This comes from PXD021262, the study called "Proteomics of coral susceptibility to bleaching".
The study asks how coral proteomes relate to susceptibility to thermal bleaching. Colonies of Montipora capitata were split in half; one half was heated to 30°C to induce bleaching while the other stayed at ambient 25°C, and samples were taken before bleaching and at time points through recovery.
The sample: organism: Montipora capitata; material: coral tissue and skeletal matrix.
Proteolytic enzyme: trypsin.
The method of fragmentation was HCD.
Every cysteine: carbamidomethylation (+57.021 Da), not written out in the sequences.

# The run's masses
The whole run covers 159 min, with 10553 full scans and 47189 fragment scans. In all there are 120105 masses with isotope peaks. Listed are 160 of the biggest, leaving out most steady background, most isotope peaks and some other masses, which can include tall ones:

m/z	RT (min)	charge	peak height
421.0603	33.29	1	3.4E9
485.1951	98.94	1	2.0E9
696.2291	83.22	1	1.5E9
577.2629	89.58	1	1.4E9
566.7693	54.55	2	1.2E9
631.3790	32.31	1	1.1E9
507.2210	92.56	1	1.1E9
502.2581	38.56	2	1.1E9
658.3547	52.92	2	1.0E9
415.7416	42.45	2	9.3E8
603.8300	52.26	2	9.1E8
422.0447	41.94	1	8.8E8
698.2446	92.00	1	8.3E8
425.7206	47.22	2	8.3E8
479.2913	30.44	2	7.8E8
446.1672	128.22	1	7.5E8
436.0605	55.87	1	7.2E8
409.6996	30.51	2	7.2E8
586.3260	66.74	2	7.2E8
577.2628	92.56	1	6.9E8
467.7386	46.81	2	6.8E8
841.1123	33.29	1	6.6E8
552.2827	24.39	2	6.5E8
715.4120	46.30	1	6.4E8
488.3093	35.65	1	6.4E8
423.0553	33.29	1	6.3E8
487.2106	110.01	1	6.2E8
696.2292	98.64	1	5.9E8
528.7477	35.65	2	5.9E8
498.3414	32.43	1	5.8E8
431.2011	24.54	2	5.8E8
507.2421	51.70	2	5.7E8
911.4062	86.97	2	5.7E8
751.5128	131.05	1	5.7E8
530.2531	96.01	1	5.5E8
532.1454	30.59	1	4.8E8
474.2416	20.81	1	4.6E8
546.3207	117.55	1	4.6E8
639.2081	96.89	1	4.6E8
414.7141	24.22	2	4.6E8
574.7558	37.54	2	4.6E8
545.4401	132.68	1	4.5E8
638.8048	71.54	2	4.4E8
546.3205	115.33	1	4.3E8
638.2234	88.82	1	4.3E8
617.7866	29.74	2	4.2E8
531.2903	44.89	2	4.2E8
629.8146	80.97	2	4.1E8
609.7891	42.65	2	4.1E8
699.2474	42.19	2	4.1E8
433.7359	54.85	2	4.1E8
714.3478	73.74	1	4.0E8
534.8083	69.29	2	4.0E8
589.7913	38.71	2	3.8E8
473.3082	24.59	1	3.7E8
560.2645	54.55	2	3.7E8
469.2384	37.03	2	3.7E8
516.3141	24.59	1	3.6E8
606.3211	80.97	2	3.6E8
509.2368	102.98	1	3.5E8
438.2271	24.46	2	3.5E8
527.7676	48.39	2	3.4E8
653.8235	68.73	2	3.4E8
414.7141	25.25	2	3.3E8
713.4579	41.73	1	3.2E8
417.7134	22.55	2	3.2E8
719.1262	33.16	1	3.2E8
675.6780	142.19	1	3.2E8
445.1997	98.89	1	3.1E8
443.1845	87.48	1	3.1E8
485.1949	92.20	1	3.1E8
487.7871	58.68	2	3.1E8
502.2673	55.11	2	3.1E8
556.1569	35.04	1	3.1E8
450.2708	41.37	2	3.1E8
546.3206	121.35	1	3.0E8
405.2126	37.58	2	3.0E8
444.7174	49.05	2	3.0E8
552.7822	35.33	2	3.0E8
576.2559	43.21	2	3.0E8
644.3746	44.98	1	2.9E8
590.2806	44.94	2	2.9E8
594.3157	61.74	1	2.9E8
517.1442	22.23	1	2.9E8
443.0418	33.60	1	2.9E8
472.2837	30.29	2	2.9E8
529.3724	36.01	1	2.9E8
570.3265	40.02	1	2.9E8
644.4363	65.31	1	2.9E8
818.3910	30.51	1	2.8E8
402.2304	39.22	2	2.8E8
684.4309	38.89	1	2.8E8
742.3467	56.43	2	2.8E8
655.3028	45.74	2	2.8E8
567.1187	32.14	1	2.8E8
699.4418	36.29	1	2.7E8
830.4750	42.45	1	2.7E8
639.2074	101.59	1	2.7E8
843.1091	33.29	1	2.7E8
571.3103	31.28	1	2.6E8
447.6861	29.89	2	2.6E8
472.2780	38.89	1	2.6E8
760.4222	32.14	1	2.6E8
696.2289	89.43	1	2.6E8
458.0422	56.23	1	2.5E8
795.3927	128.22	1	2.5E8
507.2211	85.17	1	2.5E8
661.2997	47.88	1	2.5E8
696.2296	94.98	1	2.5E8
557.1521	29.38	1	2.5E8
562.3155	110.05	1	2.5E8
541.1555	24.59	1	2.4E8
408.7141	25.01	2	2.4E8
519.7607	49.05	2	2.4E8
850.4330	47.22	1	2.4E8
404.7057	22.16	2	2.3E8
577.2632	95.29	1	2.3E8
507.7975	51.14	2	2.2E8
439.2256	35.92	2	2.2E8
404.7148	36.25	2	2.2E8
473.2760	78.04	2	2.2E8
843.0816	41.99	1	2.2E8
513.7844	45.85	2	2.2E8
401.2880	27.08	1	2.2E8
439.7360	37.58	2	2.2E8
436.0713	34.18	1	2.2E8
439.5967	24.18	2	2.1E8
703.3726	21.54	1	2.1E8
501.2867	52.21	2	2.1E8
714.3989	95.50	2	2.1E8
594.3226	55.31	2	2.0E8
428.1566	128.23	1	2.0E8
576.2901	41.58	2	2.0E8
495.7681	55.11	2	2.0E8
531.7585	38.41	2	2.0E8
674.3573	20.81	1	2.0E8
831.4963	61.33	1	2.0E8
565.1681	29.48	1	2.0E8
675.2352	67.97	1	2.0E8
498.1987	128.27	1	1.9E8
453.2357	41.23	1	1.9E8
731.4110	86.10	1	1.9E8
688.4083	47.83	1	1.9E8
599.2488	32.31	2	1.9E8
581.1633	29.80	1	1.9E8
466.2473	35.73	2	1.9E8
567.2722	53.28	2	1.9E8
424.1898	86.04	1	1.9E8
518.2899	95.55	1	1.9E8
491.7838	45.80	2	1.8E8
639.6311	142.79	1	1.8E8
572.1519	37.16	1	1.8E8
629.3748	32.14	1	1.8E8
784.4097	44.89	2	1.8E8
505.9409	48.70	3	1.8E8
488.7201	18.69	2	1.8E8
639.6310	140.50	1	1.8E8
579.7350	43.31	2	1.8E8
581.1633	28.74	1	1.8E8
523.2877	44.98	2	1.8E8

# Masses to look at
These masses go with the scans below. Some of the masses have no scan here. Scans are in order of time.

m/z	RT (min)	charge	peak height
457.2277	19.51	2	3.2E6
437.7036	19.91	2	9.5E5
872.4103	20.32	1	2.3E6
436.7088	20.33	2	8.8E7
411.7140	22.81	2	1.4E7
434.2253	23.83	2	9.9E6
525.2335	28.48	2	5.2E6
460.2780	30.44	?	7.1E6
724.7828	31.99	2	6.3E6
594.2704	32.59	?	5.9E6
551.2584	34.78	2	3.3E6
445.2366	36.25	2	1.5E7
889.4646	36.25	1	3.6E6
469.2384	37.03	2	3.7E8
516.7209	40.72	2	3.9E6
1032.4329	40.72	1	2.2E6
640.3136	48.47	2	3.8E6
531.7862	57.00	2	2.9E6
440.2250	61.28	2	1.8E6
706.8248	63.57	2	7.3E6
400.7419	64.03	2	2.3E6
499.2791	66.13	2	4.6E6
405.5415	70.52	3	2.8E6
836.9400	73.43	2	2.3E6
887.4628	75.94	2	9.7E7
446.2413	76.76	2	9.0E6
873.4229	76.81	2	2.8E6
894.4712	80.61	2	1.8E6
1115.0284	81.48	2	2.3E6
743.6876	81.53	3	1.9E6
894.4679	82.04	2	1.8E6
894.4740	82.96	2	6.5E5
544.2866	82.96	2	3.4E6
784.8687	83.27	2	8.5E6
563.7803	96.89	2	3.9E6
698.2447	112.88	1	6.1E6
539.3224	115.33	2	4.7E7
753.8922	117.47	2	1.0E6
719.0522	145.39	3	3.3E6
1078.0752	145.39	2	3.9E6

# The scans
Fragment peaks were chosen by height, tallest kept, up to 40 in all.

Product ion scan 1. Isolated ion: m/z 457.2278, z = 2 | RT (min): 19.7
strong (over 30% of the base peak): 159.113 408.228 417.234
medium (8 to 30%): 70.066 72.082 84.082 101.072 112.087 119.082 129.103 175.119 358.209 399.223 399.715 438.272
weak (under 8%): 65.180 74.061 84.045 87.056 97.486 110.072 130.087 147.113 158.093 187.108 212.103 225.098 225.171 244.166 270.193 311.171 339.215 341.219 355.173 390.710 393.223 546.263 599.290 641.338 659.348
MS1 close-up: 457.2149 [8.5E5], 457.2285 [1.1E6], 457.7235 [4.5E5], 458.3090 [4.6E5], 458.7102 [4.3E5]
Peak identities:
147.113  y1
599.290  y5
187.108  b2
129.103  y1-H2O
130.087  y1-NH3
355.173  y6-H2O++
159.113  a2
72.082  immonium V
84.045  immonium Q-NH3
84.082  immonium K-NH3
87.056  immonium N
101.072  immonium Q
110.072  immonium H
Sequences that fit:
  SVQSHNNK: probable, 90%

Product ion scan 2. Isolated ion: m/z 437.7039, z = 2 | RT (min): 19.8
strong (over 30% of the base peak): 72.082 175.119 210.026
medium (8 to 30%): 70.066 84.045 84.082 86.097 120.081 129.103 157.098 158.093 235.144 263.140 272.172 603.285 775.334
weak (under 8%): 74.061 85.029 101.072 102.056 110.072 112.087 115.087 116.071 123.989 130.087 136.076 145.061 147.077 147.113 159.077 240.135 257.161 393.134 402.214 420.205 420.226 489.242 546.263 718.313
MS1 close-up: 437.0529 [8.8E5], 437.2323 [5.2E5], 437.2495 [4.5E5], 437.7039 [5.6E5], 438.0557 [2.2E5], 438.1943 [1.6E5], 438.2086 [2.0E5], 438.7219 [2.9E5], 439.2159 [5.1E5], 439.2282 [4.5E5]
Peak identities:
175.119  y1
489.242  y5
546.263  y6
603.285  y7
718.313  y8
775.334  y9
157.098  b2
158.093  y1-NH3
129.103  a2
72.082  immonium V
112.087  immonium R-NH3
Sequences that fit:
  VGDGGGAADR: secure, 99%

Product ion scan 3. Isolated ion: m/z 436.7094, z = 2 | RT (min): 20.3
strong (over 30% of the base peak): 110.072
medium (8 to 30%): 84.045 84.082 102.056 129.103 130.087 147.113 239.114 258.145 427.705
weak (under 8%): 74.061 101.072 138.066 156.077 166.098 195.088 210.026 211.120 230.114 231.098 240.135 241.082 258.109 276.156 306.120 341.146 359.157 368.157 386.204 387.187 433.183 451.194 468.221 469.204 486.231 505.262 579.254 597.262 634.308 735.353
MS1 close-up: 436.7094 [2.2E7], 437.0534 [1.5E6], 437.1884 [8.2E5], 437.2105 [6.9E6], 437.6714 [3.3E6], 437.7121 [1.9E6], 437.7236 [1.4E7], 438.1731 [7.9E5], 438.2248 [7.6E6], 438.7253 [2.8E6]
Peak identities:
147.113  y1
276.156  y2
505.262  y4
634.308  y5
735.353  y6
239.114  b2
368.157  b3
469.204  b4
597.262  b5
129.103  y1-H2O
130.087  y1-NH3
258.145  y2-H2O
386.204  y3-H2O
387.187  y3-NH3
451.194  b4-H2O
579.254  b5-H2O
211.120  a2
427.705  prec-H2O++
230.114  internal TQ
231.098  internal TE
258.109  internal QE
341.146  internal ETQ-H2O
359.157  internal ETQ
74.061  immonium T
84.045  immonium E-H2O
84.082  immonium K-NH3
101.072  immonium Q
102.056  immonium E
110.072  immonium H
Sequences that fit:
  HTETQEK: secure, 99%

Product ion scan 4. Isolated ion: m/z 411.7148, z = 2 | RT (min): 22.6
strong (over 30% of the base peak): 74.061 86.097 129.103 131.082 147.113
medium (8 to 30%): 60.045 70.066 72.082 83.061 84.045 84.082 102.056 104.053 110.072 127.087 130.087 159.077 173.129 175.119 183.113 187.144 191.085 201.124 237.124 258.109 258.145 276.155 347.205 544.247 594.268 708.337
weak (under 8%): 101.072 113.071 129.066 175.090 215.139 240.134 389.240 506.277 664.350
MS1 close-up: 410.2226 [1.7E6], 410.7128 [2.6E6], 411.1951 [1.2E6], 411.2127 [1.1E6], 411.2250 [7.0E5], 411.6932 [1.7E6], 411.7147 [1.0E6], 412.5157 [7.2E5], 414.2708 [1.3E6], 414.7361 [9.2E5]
Peak identities:
147.113  y1
276.155  y2
389.240  y3
664.350  y6
159.077  b2
129.103  y1-H2O
130.087  y1-NH3
258.145  y2-H2O
131.082  a2
60.045  immonium S
74.061  immonium T
84.045  immonium E-H2O
84.082  immonium K-NH3
86.097  immonium L/I
102.056  immonium E
Sequences that fit:
  ASSSTLEK: secure, 98%

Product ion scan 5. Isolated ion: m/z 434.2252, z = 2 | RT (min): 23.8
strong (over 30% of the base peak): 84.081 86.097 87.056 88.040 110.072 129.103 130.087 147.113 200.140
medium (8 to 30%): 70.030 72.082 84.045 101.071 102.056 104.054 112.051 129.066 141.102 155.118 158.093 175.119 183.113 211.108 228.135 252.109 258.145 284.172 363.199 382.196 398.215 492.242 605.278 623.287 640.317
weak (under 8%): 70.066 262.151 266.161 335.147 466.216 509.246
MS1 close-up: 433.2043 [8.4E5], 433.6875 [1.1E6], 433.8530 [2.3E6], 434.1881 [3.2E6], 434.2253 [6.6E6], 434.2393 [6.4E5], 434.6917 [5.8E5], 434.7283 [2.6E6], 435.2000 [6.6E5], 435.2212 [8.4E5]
Peak identities:
147.113  y1
284.172  y2
398.215  y4
640.317  y6
228.135  b2
129.103  y1-H2O
130.087  y1-NH3
266.161  y2-H2O
623.287  y6-NH3
211.108  b2-NH3
509.246  b5-H2O
87.056  a1
200.140  a2
252.109  internal GGH
84.045  immonium Q-NH3
84.081  immonium K-NH3
86.097  immonium L/I
101.071  immonium Q
110.072  immonium H
Sequences that fit:
  NLNQGGHK: probable, 95%

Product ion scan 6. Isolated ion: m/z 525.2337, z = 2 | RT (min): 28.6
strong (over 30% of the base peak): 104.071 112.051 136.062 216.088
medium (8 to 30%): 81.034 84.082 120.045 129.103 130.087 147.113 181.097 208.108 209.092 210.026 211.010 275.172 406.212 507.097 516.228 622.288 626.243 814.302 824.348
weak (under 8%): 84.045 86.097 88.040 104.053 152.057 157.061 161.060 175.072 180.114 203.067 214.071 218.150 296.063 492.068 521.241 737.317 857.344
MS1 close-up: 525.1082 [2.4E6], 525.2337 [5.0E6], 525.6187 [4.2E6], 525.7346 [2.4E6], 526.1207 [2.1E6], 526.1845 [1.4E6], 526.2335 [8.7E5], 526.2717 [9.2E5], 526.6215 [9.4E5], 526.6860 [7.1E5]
Peak identities:
147.113  y1
218.150  y2
275.172  y3
406.212  y4
521.241  y5
622.288  y6
737.317  y7
824.348  y8
129.103  y1-H2O
130.087  y1-NH3
208.108  b2-H2O
209.092  b2-NH3
626.243  b6-H2O
814.302  b8-H2O
516.228  prec-H2O++
84.045  immonium Q-NH3
84.082  immonium K-NH3
88.040  immonium D
104.053  immonium M
Sequences that fit:
  QPSDTDMGAK: secure, 99%

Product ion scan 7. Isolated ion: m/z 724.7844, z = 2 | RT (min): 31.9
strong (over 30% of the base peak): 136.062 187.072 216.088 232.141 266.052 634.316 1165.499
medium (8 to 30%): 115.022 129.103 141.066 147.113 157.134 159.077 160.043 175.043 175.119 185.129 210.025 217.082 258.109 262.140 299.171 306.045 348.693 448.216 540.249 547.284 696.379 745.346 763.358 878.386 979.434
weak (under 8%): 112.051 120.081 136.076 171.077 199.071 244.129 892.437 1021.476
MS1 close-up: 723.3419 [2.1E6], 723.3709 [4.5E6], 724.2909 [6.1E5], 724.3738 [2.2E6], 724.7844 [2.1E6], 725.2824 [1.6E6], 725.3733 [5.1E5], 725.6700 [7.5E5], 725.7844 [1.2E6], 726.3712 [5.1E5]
Peak identities: -
Sequences that fit: not identified

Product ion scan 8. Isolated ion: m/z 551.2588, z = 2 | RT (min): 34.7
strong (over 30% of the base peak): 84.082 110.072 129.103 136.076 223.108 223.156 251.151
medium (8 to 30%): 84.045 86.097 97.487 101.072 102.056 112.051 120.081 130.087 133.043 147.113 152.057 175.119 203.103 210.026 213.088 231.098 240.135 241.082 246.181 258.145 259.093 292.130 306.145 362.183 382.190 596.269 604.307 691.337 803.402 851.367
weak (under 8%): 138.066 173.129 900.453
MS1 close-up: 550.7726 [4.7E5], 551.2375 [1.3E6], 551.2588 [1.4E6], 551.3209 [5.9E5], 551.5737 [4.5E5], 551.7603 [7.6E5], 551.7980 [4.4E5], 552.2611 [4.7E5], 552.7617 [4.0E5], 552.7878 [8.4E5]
Peak identities:
851.367  y7
251.151  b2
596.269  b5
259.093  y2-H2O
362.183  b3-H2O
223.156  a2
84.045  immonium E-H2O
84.082  immonium K-NH3
86.097  immonium L/I
102.056  immonium E
110.072  immonium H
Sequences that fit:
  HLESEKTEE: probable, 90%

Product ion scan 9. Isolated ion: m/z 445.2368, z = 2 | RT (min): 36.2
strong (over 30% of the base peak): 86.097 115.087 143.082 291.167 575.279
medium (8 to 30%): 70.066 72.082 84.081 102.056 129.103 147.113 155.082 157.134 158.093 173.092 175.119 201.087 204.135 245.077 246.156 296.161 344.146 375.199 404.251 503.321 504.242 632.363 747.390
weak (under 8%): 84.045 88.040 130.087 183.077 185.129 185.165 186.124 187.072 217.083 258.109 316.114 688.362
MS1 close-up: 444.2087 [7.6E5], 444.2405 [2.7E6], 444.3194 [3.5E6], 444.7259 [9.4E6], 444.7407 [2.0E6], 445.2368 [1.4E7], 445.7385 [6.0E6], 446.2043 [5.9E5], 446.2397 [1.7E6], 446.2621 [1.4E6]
Peak identities:
147.113  y1
204.135  y2
291.167  y3
404.251  y4
503.321  y5
632.363  y6
747.390  y7
143.082  b2
258.109  b3
129.103  y1-H2O
130.087  y1-NH3
186.124  y2-H2O
115.087  a2
187.072  internal AD
217.083  internal DE-CO
245.077  internal DE
316.114  internal ADE
344.146  internal DEV
72.082  immonium V
84.045  immonium E-H2O
84.081  immonium K-NH3
86.097  immonium L/I
88.040  immonium D
102.056  immonium E
Sequences that fit:
  AADEVISGK: secure, 99%

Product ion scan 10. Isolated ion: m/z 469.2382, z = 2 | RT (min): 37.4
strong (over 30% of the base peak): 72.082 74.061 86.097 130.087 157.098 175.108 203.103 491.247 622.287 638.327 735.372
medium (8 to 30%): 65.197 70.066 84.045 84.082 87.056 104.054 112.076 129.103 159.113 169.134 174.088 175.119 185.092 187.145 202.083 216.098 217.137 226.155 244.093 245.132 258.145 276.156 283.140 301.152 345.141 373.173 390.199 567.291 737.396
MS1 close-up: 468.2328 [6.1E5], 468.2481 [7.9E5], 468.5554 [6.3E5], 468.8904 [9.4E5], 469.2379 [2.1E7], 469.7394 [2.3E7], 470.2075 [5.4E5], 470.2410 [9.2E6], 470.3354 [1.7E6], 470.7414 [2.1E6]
Peak identities: -
Sequences that fit: no peptide assigned

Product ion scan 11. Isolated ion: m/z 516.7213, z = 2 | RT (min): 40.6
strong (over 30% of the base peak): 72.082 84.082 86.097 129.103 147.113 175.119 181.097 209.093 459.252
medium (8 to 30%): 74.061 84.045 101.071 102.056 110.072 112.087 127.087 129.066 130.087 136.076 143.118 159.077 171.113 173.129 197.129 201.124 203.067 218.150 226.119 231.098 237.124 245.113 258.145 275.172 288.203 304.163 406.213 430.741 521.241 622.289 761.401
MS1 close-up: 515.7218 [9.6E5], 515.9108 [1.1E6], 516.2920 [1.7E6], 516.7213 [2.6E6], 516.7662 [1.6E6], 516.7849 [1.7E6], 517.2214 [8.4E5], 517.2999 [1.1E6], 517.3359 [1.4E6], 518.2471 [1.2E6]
Compared with scan 6, the neutral mass is about 17.02 Da lighter. The peaks in common include scan 6's y1, y2, y3, y4, y5 and y6.
Peak identities:
147.113  y1
218.150  y2
275.172  y3
406.213  y4
521.241  y5
622.289  y6
209.093  b2
129.103  y1-H2O
130.087  y1-NH3
201.124  y2-NH3
258.145  y3-NH3
84.045  a1
181.097  a2
74.061  immonium T
84.082  immonium K-NH3
101.071  immonium Q
Sequences that fit:
  (pyro)-QPSDTDMGAK: secure, 99%

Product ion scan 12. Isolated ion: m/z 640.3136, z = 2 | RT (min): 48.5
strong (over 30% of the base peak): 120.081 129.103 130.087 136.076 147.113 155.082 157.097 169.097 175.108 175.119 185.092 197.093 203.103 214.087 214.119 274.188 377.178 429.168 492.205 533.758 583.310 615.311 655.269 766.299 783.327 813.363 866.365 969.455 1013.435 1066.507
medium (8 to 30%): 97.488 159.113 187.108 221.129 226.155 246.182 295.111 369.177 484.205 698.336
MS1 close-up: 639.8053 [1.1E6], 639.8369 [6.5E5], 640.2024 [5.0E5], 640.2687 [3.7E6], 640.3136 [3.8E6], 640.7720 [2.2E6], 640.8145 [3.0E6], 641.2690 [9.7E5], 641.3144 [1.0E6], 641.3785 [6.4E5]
Peak identities:
147.113  y1
246.182  y2
583.310  y5
698.336  y6
813.363  y7
969.455  y9
1066.507  y10
533.758  y10++
214.119  b2
129.103  y1-H2O
130.087  y1-NH3
197.093  b2-NH3
369.177  internal PGVD
484.205  internal PGVDD
136.076  immonium Y
Sequences that fit:
  VNPGVDDSSYVK: secure, 99%

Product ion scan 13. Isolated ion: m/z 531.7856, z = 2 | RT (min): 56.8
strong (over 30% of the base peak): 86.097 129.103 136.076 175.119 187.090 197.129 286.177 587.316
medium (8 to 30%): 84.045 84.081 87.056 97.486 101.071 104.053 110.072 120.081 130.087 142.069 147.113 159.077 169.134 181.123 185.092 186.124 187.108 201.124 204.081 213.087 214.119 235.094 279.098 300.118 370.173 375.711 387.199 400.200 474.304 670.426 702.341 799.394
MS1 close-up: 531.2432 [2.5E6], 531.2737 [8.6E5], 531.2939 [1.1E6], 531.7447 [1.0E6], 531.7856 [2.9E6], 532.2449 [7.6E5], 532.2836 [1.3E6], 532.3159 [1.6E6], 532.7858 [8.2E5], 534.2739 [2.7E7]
Peak identities:
175.119  y1
474.304  y4
670.426  y6
279.098  b2
702.341  b6
86.097  immonium L/I
87.056  immonium N
136.076  immonium Y
Sequences that fit:
  YDNPVLVSR: secure, 98%

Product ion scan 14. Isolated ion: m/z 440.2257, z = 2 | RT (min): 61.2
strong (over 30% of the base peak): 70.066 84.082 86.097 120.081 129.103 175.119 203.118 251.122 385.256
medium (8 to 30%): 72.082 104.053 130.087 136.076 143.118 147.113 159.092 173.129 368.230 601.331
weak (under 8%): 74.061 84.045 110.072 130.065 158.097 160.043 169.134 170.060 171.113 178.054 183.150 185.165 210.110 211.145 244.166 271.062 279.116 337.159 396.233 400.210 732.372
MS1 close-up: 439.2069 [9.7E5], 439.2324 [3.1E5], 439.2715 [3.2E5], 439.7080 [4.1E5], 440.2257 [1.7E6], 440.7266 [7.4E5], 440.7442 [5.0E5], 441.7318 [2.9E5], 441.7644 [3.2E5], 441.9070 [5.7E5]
Peak identities:
175.119  y1
385.256  y3
601.331  y5
732.372  y6
279.116  b2
368.230  y3-NH3
251.122  a2
183.150  internal PI-CO
211.145  internal PI
70.066  immonium P
74.061  immonium T
86.097  immonium L/I
104.053  immonium M
120.081  immonium F
Sequences that fit:
  FMTDPIR: favoured, 65%

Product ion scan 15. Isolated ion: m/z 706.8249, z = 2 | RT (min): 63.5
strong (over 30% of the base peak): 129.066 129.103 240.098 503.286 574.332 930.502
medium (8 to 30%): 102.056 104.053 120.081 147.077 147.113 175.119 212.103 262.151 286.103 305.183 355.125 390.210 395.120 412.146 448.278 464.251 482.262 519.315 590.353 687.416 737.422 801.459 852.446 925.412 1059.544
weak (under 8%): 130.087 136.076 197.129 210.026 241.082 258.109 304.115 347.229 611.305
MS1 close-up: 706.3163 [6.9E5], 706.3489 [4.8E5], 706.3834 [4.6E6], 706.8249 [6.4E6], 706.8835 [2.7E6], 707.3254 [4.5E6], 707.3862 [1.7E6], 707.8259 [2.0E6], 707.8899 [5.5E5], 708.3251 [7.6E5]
Peak identities:
147.113  y1
347.229  y3
448.278  y4
519.315  y5
590.353  y6
737.422  y7
852.446  y8
258.109  b2
129.103  y1-H2O
130.087  y1-NH3
240.098  b2-H2O
241.082  b2-NH3
355.125  b3-H2O
412.146  b4-H2O
102.056  a1
104.053  immonium M
120.081  immonium F
Sequences that fit:
  EQDGMDFAATTVK: secure, 99%

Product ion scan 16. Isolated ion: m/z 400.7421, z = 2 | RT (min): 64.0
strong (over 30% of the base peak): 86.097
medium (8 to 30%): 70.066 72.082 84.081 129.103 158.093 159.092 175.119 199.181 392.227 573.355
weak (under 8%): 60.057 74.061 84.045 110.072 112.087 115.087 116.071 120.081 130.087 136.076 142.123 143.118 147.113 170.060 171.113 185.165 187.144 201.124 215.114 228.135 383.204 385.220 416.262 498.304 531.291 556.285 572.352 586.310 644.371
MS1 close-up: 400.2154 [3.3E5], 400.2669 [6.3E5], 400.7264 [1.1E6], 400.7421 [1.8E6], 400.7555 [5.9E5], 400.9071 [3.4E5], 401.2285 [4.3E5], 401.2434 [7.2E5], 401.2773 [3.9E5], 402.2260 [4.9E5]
Peak identities:
175.119  y1
416.262  y4
531.291  y5
644.371  y6
385.220  b3
498.304  b4
158.093  y1-NH3
215.114  y2-NH3
392.227  prec-NH3++
86.097  immonium L/I
112.087  immonium R-NH3
Sequences that fit:
  RLDLAGR: probable, 85%
  RLDIAGR: outside chance, 5%
  RIDIAGR: outside chance, 5%

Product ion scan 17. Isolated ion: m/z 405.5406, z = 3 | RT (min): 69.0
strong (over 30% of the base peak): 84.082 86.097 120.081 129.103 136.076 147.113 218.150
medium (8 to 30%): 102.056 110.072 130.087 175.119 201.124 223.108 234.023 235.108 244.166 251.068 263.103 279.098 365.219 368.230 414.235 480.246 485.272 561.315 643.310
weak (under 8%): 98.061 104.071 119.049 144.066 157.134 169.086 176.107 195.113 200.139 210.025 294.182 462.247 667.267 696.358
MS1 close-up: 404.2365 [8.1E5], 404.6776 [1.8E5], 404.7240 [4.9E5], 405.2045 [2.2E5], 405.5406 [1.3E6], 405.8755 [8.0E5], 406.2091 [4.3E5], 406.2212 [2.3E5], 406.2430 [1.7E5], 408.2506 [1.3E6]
Peak identities:
147.113  y1
218.150  y2
365.219  y3
480.246  y4
643.310  y5
414.235  b4
485.272  b5
129.103  y1-H2O
130.087  y1-NH3
200.139  y2-H2O
201.124  y2-NH3
235.108  internal N(deam)F-CO
263.103  internal N(deam)F
279.098  internal YN(deam)
84.082  immonium K-NH3
86.097  immonium L/I
120.081  immonium F
136.076  immonium Y
Sequences that fit:
  KLGDASYN(deam)FAK: secure, 99%

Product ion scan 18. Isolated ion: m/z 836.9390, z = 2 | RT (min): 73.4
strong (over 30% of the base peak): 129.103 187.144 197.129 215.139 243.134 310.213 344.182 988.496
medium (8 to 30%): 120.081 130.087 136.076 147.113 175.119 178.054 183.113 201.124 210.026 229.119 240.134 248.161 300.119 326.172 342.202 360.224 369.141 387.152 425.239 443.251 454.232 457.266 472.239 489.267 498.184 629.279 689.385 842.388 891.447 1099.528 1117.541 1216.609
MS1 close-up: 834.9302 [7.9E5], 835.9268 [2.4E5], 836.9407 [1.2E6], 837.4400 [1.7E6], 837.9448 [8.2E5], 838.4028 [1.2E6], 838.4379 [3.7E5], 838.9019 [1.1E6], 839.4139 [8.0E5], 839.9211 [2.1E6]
Peak identities:
147.113  y1
360.224  y3
489.267  y4
689.385  y6
891.447  y8
988.496  y9
1117.541  y10
1216.609  y11
215.139  b2
457.266  b4
129.103  y1-H2O
130.087  y1-NH3
472.239  y4-NH3
1099.528  y10-H2O
197.129  b2-H2O
310.213  b3-H2O
187.144  a2
183.113  internal SI-H2O
201.124  internal SI
229.119  internal EV
243.134  internal LE
300.119  internal PSD
326.172  internal VEP
342.202  internal LEV
344.182  internal TLE
387.152  internal PSDS
443.251  internal TLEV
629.279  internal PSDSIE
Sequences that fit:
  ITLEVEPSDSIENVK: uncertain, 50%
  ITLEVEPSDSLENVK: uncertain, 50%

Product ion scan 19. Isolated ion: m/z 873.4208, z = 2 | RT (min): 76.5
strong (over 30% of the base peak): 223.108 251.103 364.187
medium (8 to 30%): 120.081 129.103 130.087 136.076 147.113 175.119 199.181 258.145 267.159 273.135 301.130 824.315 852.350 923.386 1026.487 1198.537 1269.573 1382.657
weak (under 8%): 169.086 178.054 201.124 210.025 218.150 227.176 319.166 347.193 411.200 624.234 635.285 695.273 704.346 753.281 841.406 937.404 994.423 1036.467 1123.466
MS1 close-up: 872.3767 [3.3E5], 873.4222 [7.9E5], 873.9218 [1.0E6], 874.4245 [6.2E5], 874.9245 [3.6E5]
Peak identities: -
Sequences that fit: unidentified

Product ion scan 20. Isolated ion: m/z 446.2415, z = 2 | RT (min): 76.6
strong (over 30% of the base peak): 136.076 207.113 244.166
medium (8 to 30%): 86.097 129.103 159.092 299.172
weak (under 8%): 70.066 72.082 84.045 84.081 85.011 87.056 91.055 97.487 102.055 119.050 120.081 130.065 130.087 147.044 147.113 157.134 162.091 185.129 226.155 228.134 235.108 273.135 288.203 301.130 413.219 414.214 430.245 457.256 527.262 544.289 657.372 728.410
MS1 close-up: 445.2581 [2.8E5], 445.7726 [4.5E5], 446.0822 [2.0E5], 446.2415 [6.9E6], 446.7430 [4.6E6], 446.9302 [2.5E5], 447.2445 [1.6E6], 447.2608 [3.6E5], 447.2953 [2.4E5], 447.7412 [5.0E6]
Peak identities:
147.113  y1
244.166  y2
544.289  y4
657.372  y5
728.410  y6
235.108  b2
129.103  y1-H2O
130.087  y1-NH3
226.155  y2-H2O
527.262  y4-NH3
207.113  a2
157.134  internal AI-CO
185.129  internal AI
273.135  internal HY-CO
301.130  internal HY
414.214  internal IHY
70.066  immonium P
84.081  immonium K-NH3
86.097  immonium L/I
136.076  immonium Y
Sequences that fit:
  YAIHYPK: secure, 99%

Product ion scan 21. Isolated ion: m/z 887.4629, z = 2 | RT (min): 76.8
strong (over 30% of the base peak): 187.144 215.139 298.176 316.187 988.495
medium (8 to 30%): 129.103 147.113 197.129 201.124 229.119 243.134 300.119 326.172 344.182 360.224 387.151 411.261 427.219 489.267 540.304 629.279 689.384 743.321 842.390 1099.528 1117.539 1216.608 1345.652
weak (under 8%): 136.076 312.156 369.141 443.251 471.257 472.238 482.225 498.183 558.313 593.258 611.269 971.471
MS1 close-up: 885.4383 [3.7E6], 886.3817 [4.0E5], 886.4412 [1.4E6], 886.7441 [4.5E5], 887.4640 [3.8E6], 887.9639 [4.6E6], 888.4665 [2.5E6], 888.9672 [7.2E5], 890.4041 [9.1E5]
Peak identities:
147.113  y1
360.224  y3
489.267  y4
689.384  y6
988.495  y9
1117.539  y10
1216.608  y11
1345.652  y12
215.139  b2
316.187  b3
558.313  b5
129.103  y1-H2O
471.257  y4-H2O
472.238  y4-NH3
971.471  y9-NH3
1099.528  y10-H2O
197.129  b2-H2O
298.176  b3-H2O
411.261  b4-H2O
540.304  b5-H2O
187.144  a2
201.124  internal SI
229.119  internal EV
243.134  internal LE
300.119  internal PSD
326.172  internal VEP
344.182  internal TLE
387.151  internal PSDS
443.251  internal TLEV
629.279  internal PSDSIE
Sequences that fit:
  TITLEVEPSDSIENVK: uncertain, 50%
  TITLEVEPSDSLENVK: uncertain, 50%

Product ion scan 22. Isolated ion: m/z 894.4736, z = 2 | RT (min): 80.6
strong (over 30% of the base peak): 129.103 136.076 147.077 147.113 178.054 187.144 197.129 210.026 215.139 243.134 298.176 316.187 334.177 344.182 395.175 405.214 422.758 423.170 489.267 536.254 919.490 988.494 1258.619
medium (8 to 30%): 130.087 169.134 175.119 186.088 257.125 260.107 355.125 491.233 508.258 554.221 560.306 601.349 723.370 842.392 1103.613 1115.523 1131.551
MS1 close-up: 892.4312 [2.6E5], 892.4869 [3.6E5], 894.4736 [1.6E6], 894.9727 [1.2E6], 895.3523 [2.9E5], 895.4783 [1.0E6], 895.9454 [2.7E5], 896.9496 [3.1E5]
Peak identities:
147.113  y1
489.267  y4
988.494  y9
1131.551  y10
215.139  b2
316.187  b3
129.103  y1-H2O
130.087  y1-NH3
197.129  b2-H2O
298.176  b3-H2O
187.144  a2
344.182  internal TLE
Sequences that fit:
  TITLEVE(me)PSDSIENVK: outside chance, 20%
  TITLEVE(me)PSDSLENVK: outside chance, 20%

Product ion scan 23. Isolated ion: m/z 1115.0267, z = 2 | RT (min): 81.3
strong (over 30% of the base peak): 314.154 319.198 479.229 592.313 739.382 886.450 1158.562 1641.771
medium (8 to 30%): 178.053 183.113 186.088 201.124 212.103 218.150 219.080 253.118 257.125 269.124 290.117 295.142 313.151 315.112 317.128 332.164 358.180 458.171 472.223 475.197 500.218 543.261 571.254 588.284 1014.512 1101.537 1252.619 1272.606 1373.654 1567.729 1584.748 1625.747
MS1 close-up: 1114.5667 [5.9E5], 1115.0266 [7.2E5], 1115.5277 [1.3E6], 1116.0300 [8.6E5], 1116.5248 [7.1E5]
Peak identities:
218.150  y2
319.198  y3
479.229  y4
592.313  y5
739.382  y6
886.450  y7
1014.512  y8
1101.537  y9
1158.562  y10
1272.606  y11
1373.654  y12
1584.748  y14
1641.771  y15
201.124  b2
332.164  b3
588.284  b6
1567.729  y14-NH3
183.113  b2-H2O
314.154  b3-H2O
500.218  b5-NH3
571.254  b6-NH3
186.088  internal AN
212.103  internal PN
219.080  internal SM
257.125  internal ANA
269.124  internal GPN
290.117  internal SMA
295.142  internal FF
313.151  internal PNT
317.128  internal MAN
Sequences that fit:
  LSMANAGPNTNGSQFFICTAK: secure, 99%

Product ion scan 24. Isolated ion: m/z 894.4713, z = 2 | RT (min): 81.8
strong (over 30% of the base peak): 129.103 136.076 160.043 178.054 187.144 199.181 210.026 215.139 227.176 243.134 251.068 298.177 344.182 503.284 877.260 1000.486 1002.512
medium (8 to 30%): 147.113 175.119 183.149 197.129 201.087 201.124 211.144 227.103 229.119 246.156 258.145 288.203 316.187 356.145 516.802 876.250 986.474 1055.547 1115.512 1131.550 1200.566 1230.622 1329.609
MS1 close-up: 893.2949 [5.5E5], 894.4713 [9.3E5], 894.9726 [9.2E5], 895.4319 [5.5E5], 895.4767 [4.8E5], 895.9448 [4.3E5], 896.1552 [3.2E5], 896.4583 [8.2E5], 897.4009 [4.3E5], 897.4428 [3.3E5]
Peak identities:
147.113  y1
503.284  y4
1002.512  y9
1131.550  y10
1230.622  y11
215.139  b2
316.187  b3
129.103  y1-H2O
197.129  b2-H2O
298.177  b3-H2O
187.144  a2
344.182  internal TLE
Sequences that fit:
  TITLEVEPSDSIE(me)NVK: outside chance, 15%
  TITLEVEPSDSLE(me)NVK: outside chance, 15%
  TITLEVEPSDTIENVK: outside chance, 10%

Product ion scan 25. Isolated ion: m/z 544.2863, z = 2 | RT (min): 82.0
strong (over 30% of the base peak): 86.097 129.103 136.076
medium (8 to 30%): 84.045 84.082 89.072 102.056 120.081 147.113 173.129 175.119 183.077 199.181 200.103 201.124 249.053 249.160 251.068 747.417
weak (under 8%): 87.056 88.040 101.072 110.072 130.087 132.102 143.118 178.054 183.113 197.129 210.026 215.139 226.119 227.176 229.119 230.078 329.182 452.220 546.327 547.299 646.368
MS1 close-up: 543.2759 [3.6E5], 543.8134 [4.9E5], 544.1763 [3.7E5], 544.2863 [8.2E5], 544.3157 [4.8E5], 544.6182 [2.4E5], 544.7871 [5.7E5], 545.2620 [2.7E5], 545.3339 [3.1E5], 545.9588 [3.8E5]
Peak identities: -
Sequences that fit: none found

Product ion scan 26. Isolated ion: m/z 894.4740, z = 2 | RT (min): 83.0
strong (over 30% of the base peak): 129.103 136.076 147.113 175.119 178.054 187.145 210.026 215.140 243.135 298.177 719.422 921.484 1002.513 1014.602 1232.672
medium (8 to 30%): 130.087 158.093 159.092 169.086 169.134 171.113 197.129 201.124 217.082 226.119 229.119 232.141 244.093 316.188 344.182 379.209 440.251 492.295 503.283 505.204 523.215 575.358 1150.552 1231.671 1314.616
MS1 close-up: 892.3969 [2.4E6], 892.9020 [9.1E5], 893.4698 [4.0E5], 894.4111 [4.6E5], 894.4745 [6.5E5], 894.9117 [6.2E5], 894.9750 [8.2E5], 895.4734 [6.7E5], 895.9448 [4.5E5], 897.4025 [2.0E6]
Peak identities:
147.113  y1
503.283  y4
1002.513  y9
215.140  b2
316.188  b3
129.103  y1-H2O
130.087  y1-NH3
197.129  b2-H2O
298.177  b3-H2O
187.145  a2
344.182  internal TLE
Sequences that fit:
  TITLEVEPSDSIE(me)NVK: outside chance, 15%
  TITLEVEPSDSLE(me)NVK: outside chance, 15%
  TITLEVEPSDTIENVK: outside chance, 10%

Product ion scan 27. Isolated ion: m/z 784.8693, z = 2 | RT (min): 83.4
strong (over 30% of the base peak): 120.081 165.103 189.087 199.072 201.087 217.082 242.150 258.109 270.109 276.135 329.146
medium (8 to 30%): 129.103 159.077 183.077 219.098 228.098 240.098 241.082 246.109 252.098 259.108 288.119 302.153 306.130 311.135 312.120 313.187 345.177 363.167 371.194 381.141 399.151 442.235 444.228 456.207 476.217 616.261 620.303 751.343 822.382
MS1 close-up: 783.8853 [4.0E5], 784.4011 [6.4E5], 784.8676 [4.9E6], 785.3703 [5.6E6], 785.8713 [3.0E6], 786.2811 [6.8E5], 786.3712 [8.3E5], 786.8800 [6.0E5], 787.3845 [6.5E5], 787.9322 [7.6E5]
Peak identities:
219.098  y2
306.130  y3
276.135  b2
363.167  b3
620.303  b6
751.343  b7
822.382  b8
201.087  y2-H2O
288.119  y3-H2O
616.261  y6-H2O
259.108  b2-NH3
228.098  internal SSA-H2O
246.109  internal SSA
302.153  internal AVM
311.135  internal QEA-H2O
313.187  internal ALQ
329.146  internal QEA
345.177  internal SSAV
371.194  internal LQE
444.228  internal MALQ
120.081  immonium F
Sequences that fit:
  FQSSAVMALQEASEA: secure, 99%

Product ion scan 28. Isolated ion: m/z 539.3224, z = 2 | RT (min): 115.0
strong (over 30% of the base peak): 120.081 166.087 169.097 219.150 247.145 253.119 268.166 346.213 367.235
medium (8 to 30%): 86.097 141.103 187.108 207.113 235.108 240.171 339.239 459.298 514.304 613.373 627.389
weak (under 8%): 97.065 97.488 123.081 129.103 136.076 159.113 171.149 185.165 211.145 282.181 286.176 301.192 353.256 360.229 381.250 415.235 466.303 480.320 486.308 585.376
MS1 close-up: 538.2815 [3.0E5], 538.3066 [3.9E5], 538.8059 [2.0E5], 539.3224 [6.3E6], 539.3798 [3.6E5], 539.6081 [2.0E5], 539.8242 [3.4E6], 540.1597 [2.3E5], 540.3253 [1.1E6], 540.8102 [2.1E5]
Peak identities: -
Sequences that fit: no peptide assigned

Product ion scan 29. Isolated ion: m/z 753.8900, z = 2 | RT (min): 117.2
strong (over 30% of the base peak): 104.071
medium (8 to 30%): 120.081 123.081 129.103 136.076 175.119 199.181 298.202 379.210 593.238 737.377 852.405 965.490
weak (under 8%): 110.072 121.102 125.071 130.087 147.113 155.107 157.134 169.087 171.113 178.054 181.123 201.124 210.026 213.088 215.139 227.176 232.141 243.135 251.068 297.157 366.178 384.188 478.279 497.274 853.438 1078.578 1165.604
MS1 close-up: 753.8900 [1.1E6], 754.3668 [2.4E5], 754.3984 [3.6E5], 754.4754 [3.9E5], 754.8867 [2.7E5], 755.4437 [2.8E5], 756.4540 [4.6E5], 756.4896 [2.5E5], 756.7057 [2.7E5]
Peak identities:
175.119  y1
232.141  y2
379.210  y3
478.279  y4
737.377  y6
852.405  y7
965.490  y8
1078.578  y9
1165.604  y10
171.113  b2
120.081  immonium F
Sequences that fit:
  LGGNSLLDCVVFGR: secure, 99%

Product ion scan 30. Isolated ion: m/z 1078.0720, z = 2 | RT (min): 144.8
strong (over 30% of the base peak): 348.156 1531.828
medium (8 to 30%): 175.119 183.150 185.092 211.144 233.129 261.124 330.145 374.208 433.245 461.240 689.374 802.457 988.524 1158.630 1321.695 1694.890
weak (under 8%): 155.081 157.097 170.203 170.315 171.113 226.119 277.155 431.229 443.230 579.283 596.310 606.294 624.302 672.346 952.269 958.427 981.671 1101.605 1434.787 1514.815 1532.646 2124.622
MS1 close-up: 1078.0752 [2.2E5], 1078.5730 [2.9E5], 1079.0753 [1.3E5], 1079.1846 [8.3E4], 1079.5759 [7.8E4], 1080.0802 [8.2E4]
Peak identities: -
Sequences that fit: no reliable match

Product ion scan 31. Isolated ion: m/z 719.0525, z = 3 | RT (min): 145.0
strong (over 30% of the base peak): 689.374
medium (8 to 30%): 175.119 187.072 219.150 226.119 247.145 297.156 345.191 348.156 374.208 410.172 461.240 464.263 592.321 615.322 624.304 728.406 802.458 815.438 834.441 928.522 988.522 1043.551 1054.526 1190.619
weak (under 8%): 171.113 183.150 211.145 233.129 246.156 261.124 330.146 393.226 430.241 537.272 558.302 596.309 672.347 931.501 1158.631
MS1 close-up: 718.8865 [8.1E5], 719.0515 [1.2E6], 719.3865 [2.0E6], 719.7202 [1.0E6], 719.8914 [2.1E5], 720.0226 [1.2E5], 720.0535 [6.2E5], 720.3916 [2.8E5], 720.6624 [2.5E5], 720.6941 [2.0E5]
Peak identities: -
Sequences that fit: unidentified

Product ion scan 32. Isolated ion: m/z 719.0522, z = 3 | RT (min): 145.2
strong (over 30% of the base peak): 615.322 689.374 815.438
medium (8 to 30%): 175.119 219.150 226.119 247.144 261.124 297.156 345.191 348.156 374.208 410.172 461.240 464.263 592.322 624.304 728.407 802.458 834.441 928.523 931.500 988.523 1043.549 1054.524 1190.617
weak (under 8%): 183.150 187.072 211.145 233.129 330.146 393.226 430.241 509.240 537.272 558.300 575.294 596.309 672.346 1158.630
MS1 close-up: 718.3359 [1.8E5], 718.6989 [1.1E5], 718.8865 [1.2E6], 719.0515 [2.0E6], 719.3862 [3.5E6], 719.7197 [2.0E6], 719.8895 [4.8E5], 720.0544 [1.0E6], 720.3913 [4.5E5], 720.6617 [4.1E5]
Peak identities: -
Sequences that fit: unknown

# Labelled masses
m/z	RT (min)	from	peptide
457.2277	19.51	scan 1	SVQSHNNK
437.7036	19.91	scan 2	VGDGGGAADR
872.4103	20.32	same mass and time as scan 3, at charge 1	HTETQEK
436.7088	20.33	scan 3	HTETQEK
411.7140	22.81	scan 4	ASSSTLEK
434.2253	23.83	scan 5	NLNQGGHK
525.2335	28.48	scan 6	QPSDTDMGAK
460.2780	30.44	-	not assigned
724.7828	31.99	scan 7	not assigned
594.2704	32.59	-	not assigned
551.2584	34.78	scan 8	HLESEKTEE
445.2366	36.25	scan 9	AADEVISGK
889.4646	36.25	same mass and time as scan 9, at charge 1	AADEVISGK
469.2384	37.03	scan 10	not assigned
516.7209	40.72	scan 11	(pyro)-QPSDTDMGAK
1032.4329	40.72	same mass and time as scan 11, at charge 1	(pyro)-QPSDTDMGAK
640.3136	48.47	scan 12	VNPGVDDSSYVK
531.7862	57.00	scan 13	YDNPVLVSR
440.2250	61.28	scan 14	FMTDPIR (uncertain)
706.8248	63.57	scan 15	EQDGMDFAATTVK
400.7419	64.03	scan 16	RLDLAGR
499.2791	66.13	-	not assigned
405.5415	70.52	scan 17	KLGDASYN(deam)FAK
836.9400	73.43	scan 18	ITLEVEPSDSIENVK (I or L uncertain)
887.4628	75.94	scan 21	TITLEVEPSDSIENVK (I or L uncertain)
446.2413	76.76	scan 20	YAIHYPK
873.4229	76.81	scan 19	not assigned
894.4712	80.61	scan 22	TITLEVE(me)PSDSIENVK (only a guess)
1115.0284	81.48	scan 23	LSMANAGPNTNGSQFFICTAK
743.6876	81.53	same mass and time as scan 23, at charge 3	LSMANAGPNTNGSQFFICTAK
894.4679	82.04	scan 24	TITLEVEPSDSIE(me)NVK (only a guess)
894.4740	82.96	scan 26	TITLEVEPSDSIE(me)NVK (only a guess)
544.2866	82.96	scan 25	not assigned
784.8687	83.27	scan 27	FQSSAVMALQEASEA
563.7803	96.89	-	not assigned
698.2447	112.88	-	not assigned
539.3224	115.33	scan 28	not assigned
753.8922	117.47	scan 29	LGGNSLLDCVVFGR
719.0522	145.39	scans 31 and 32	not assigned
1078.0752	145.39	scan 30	not assigned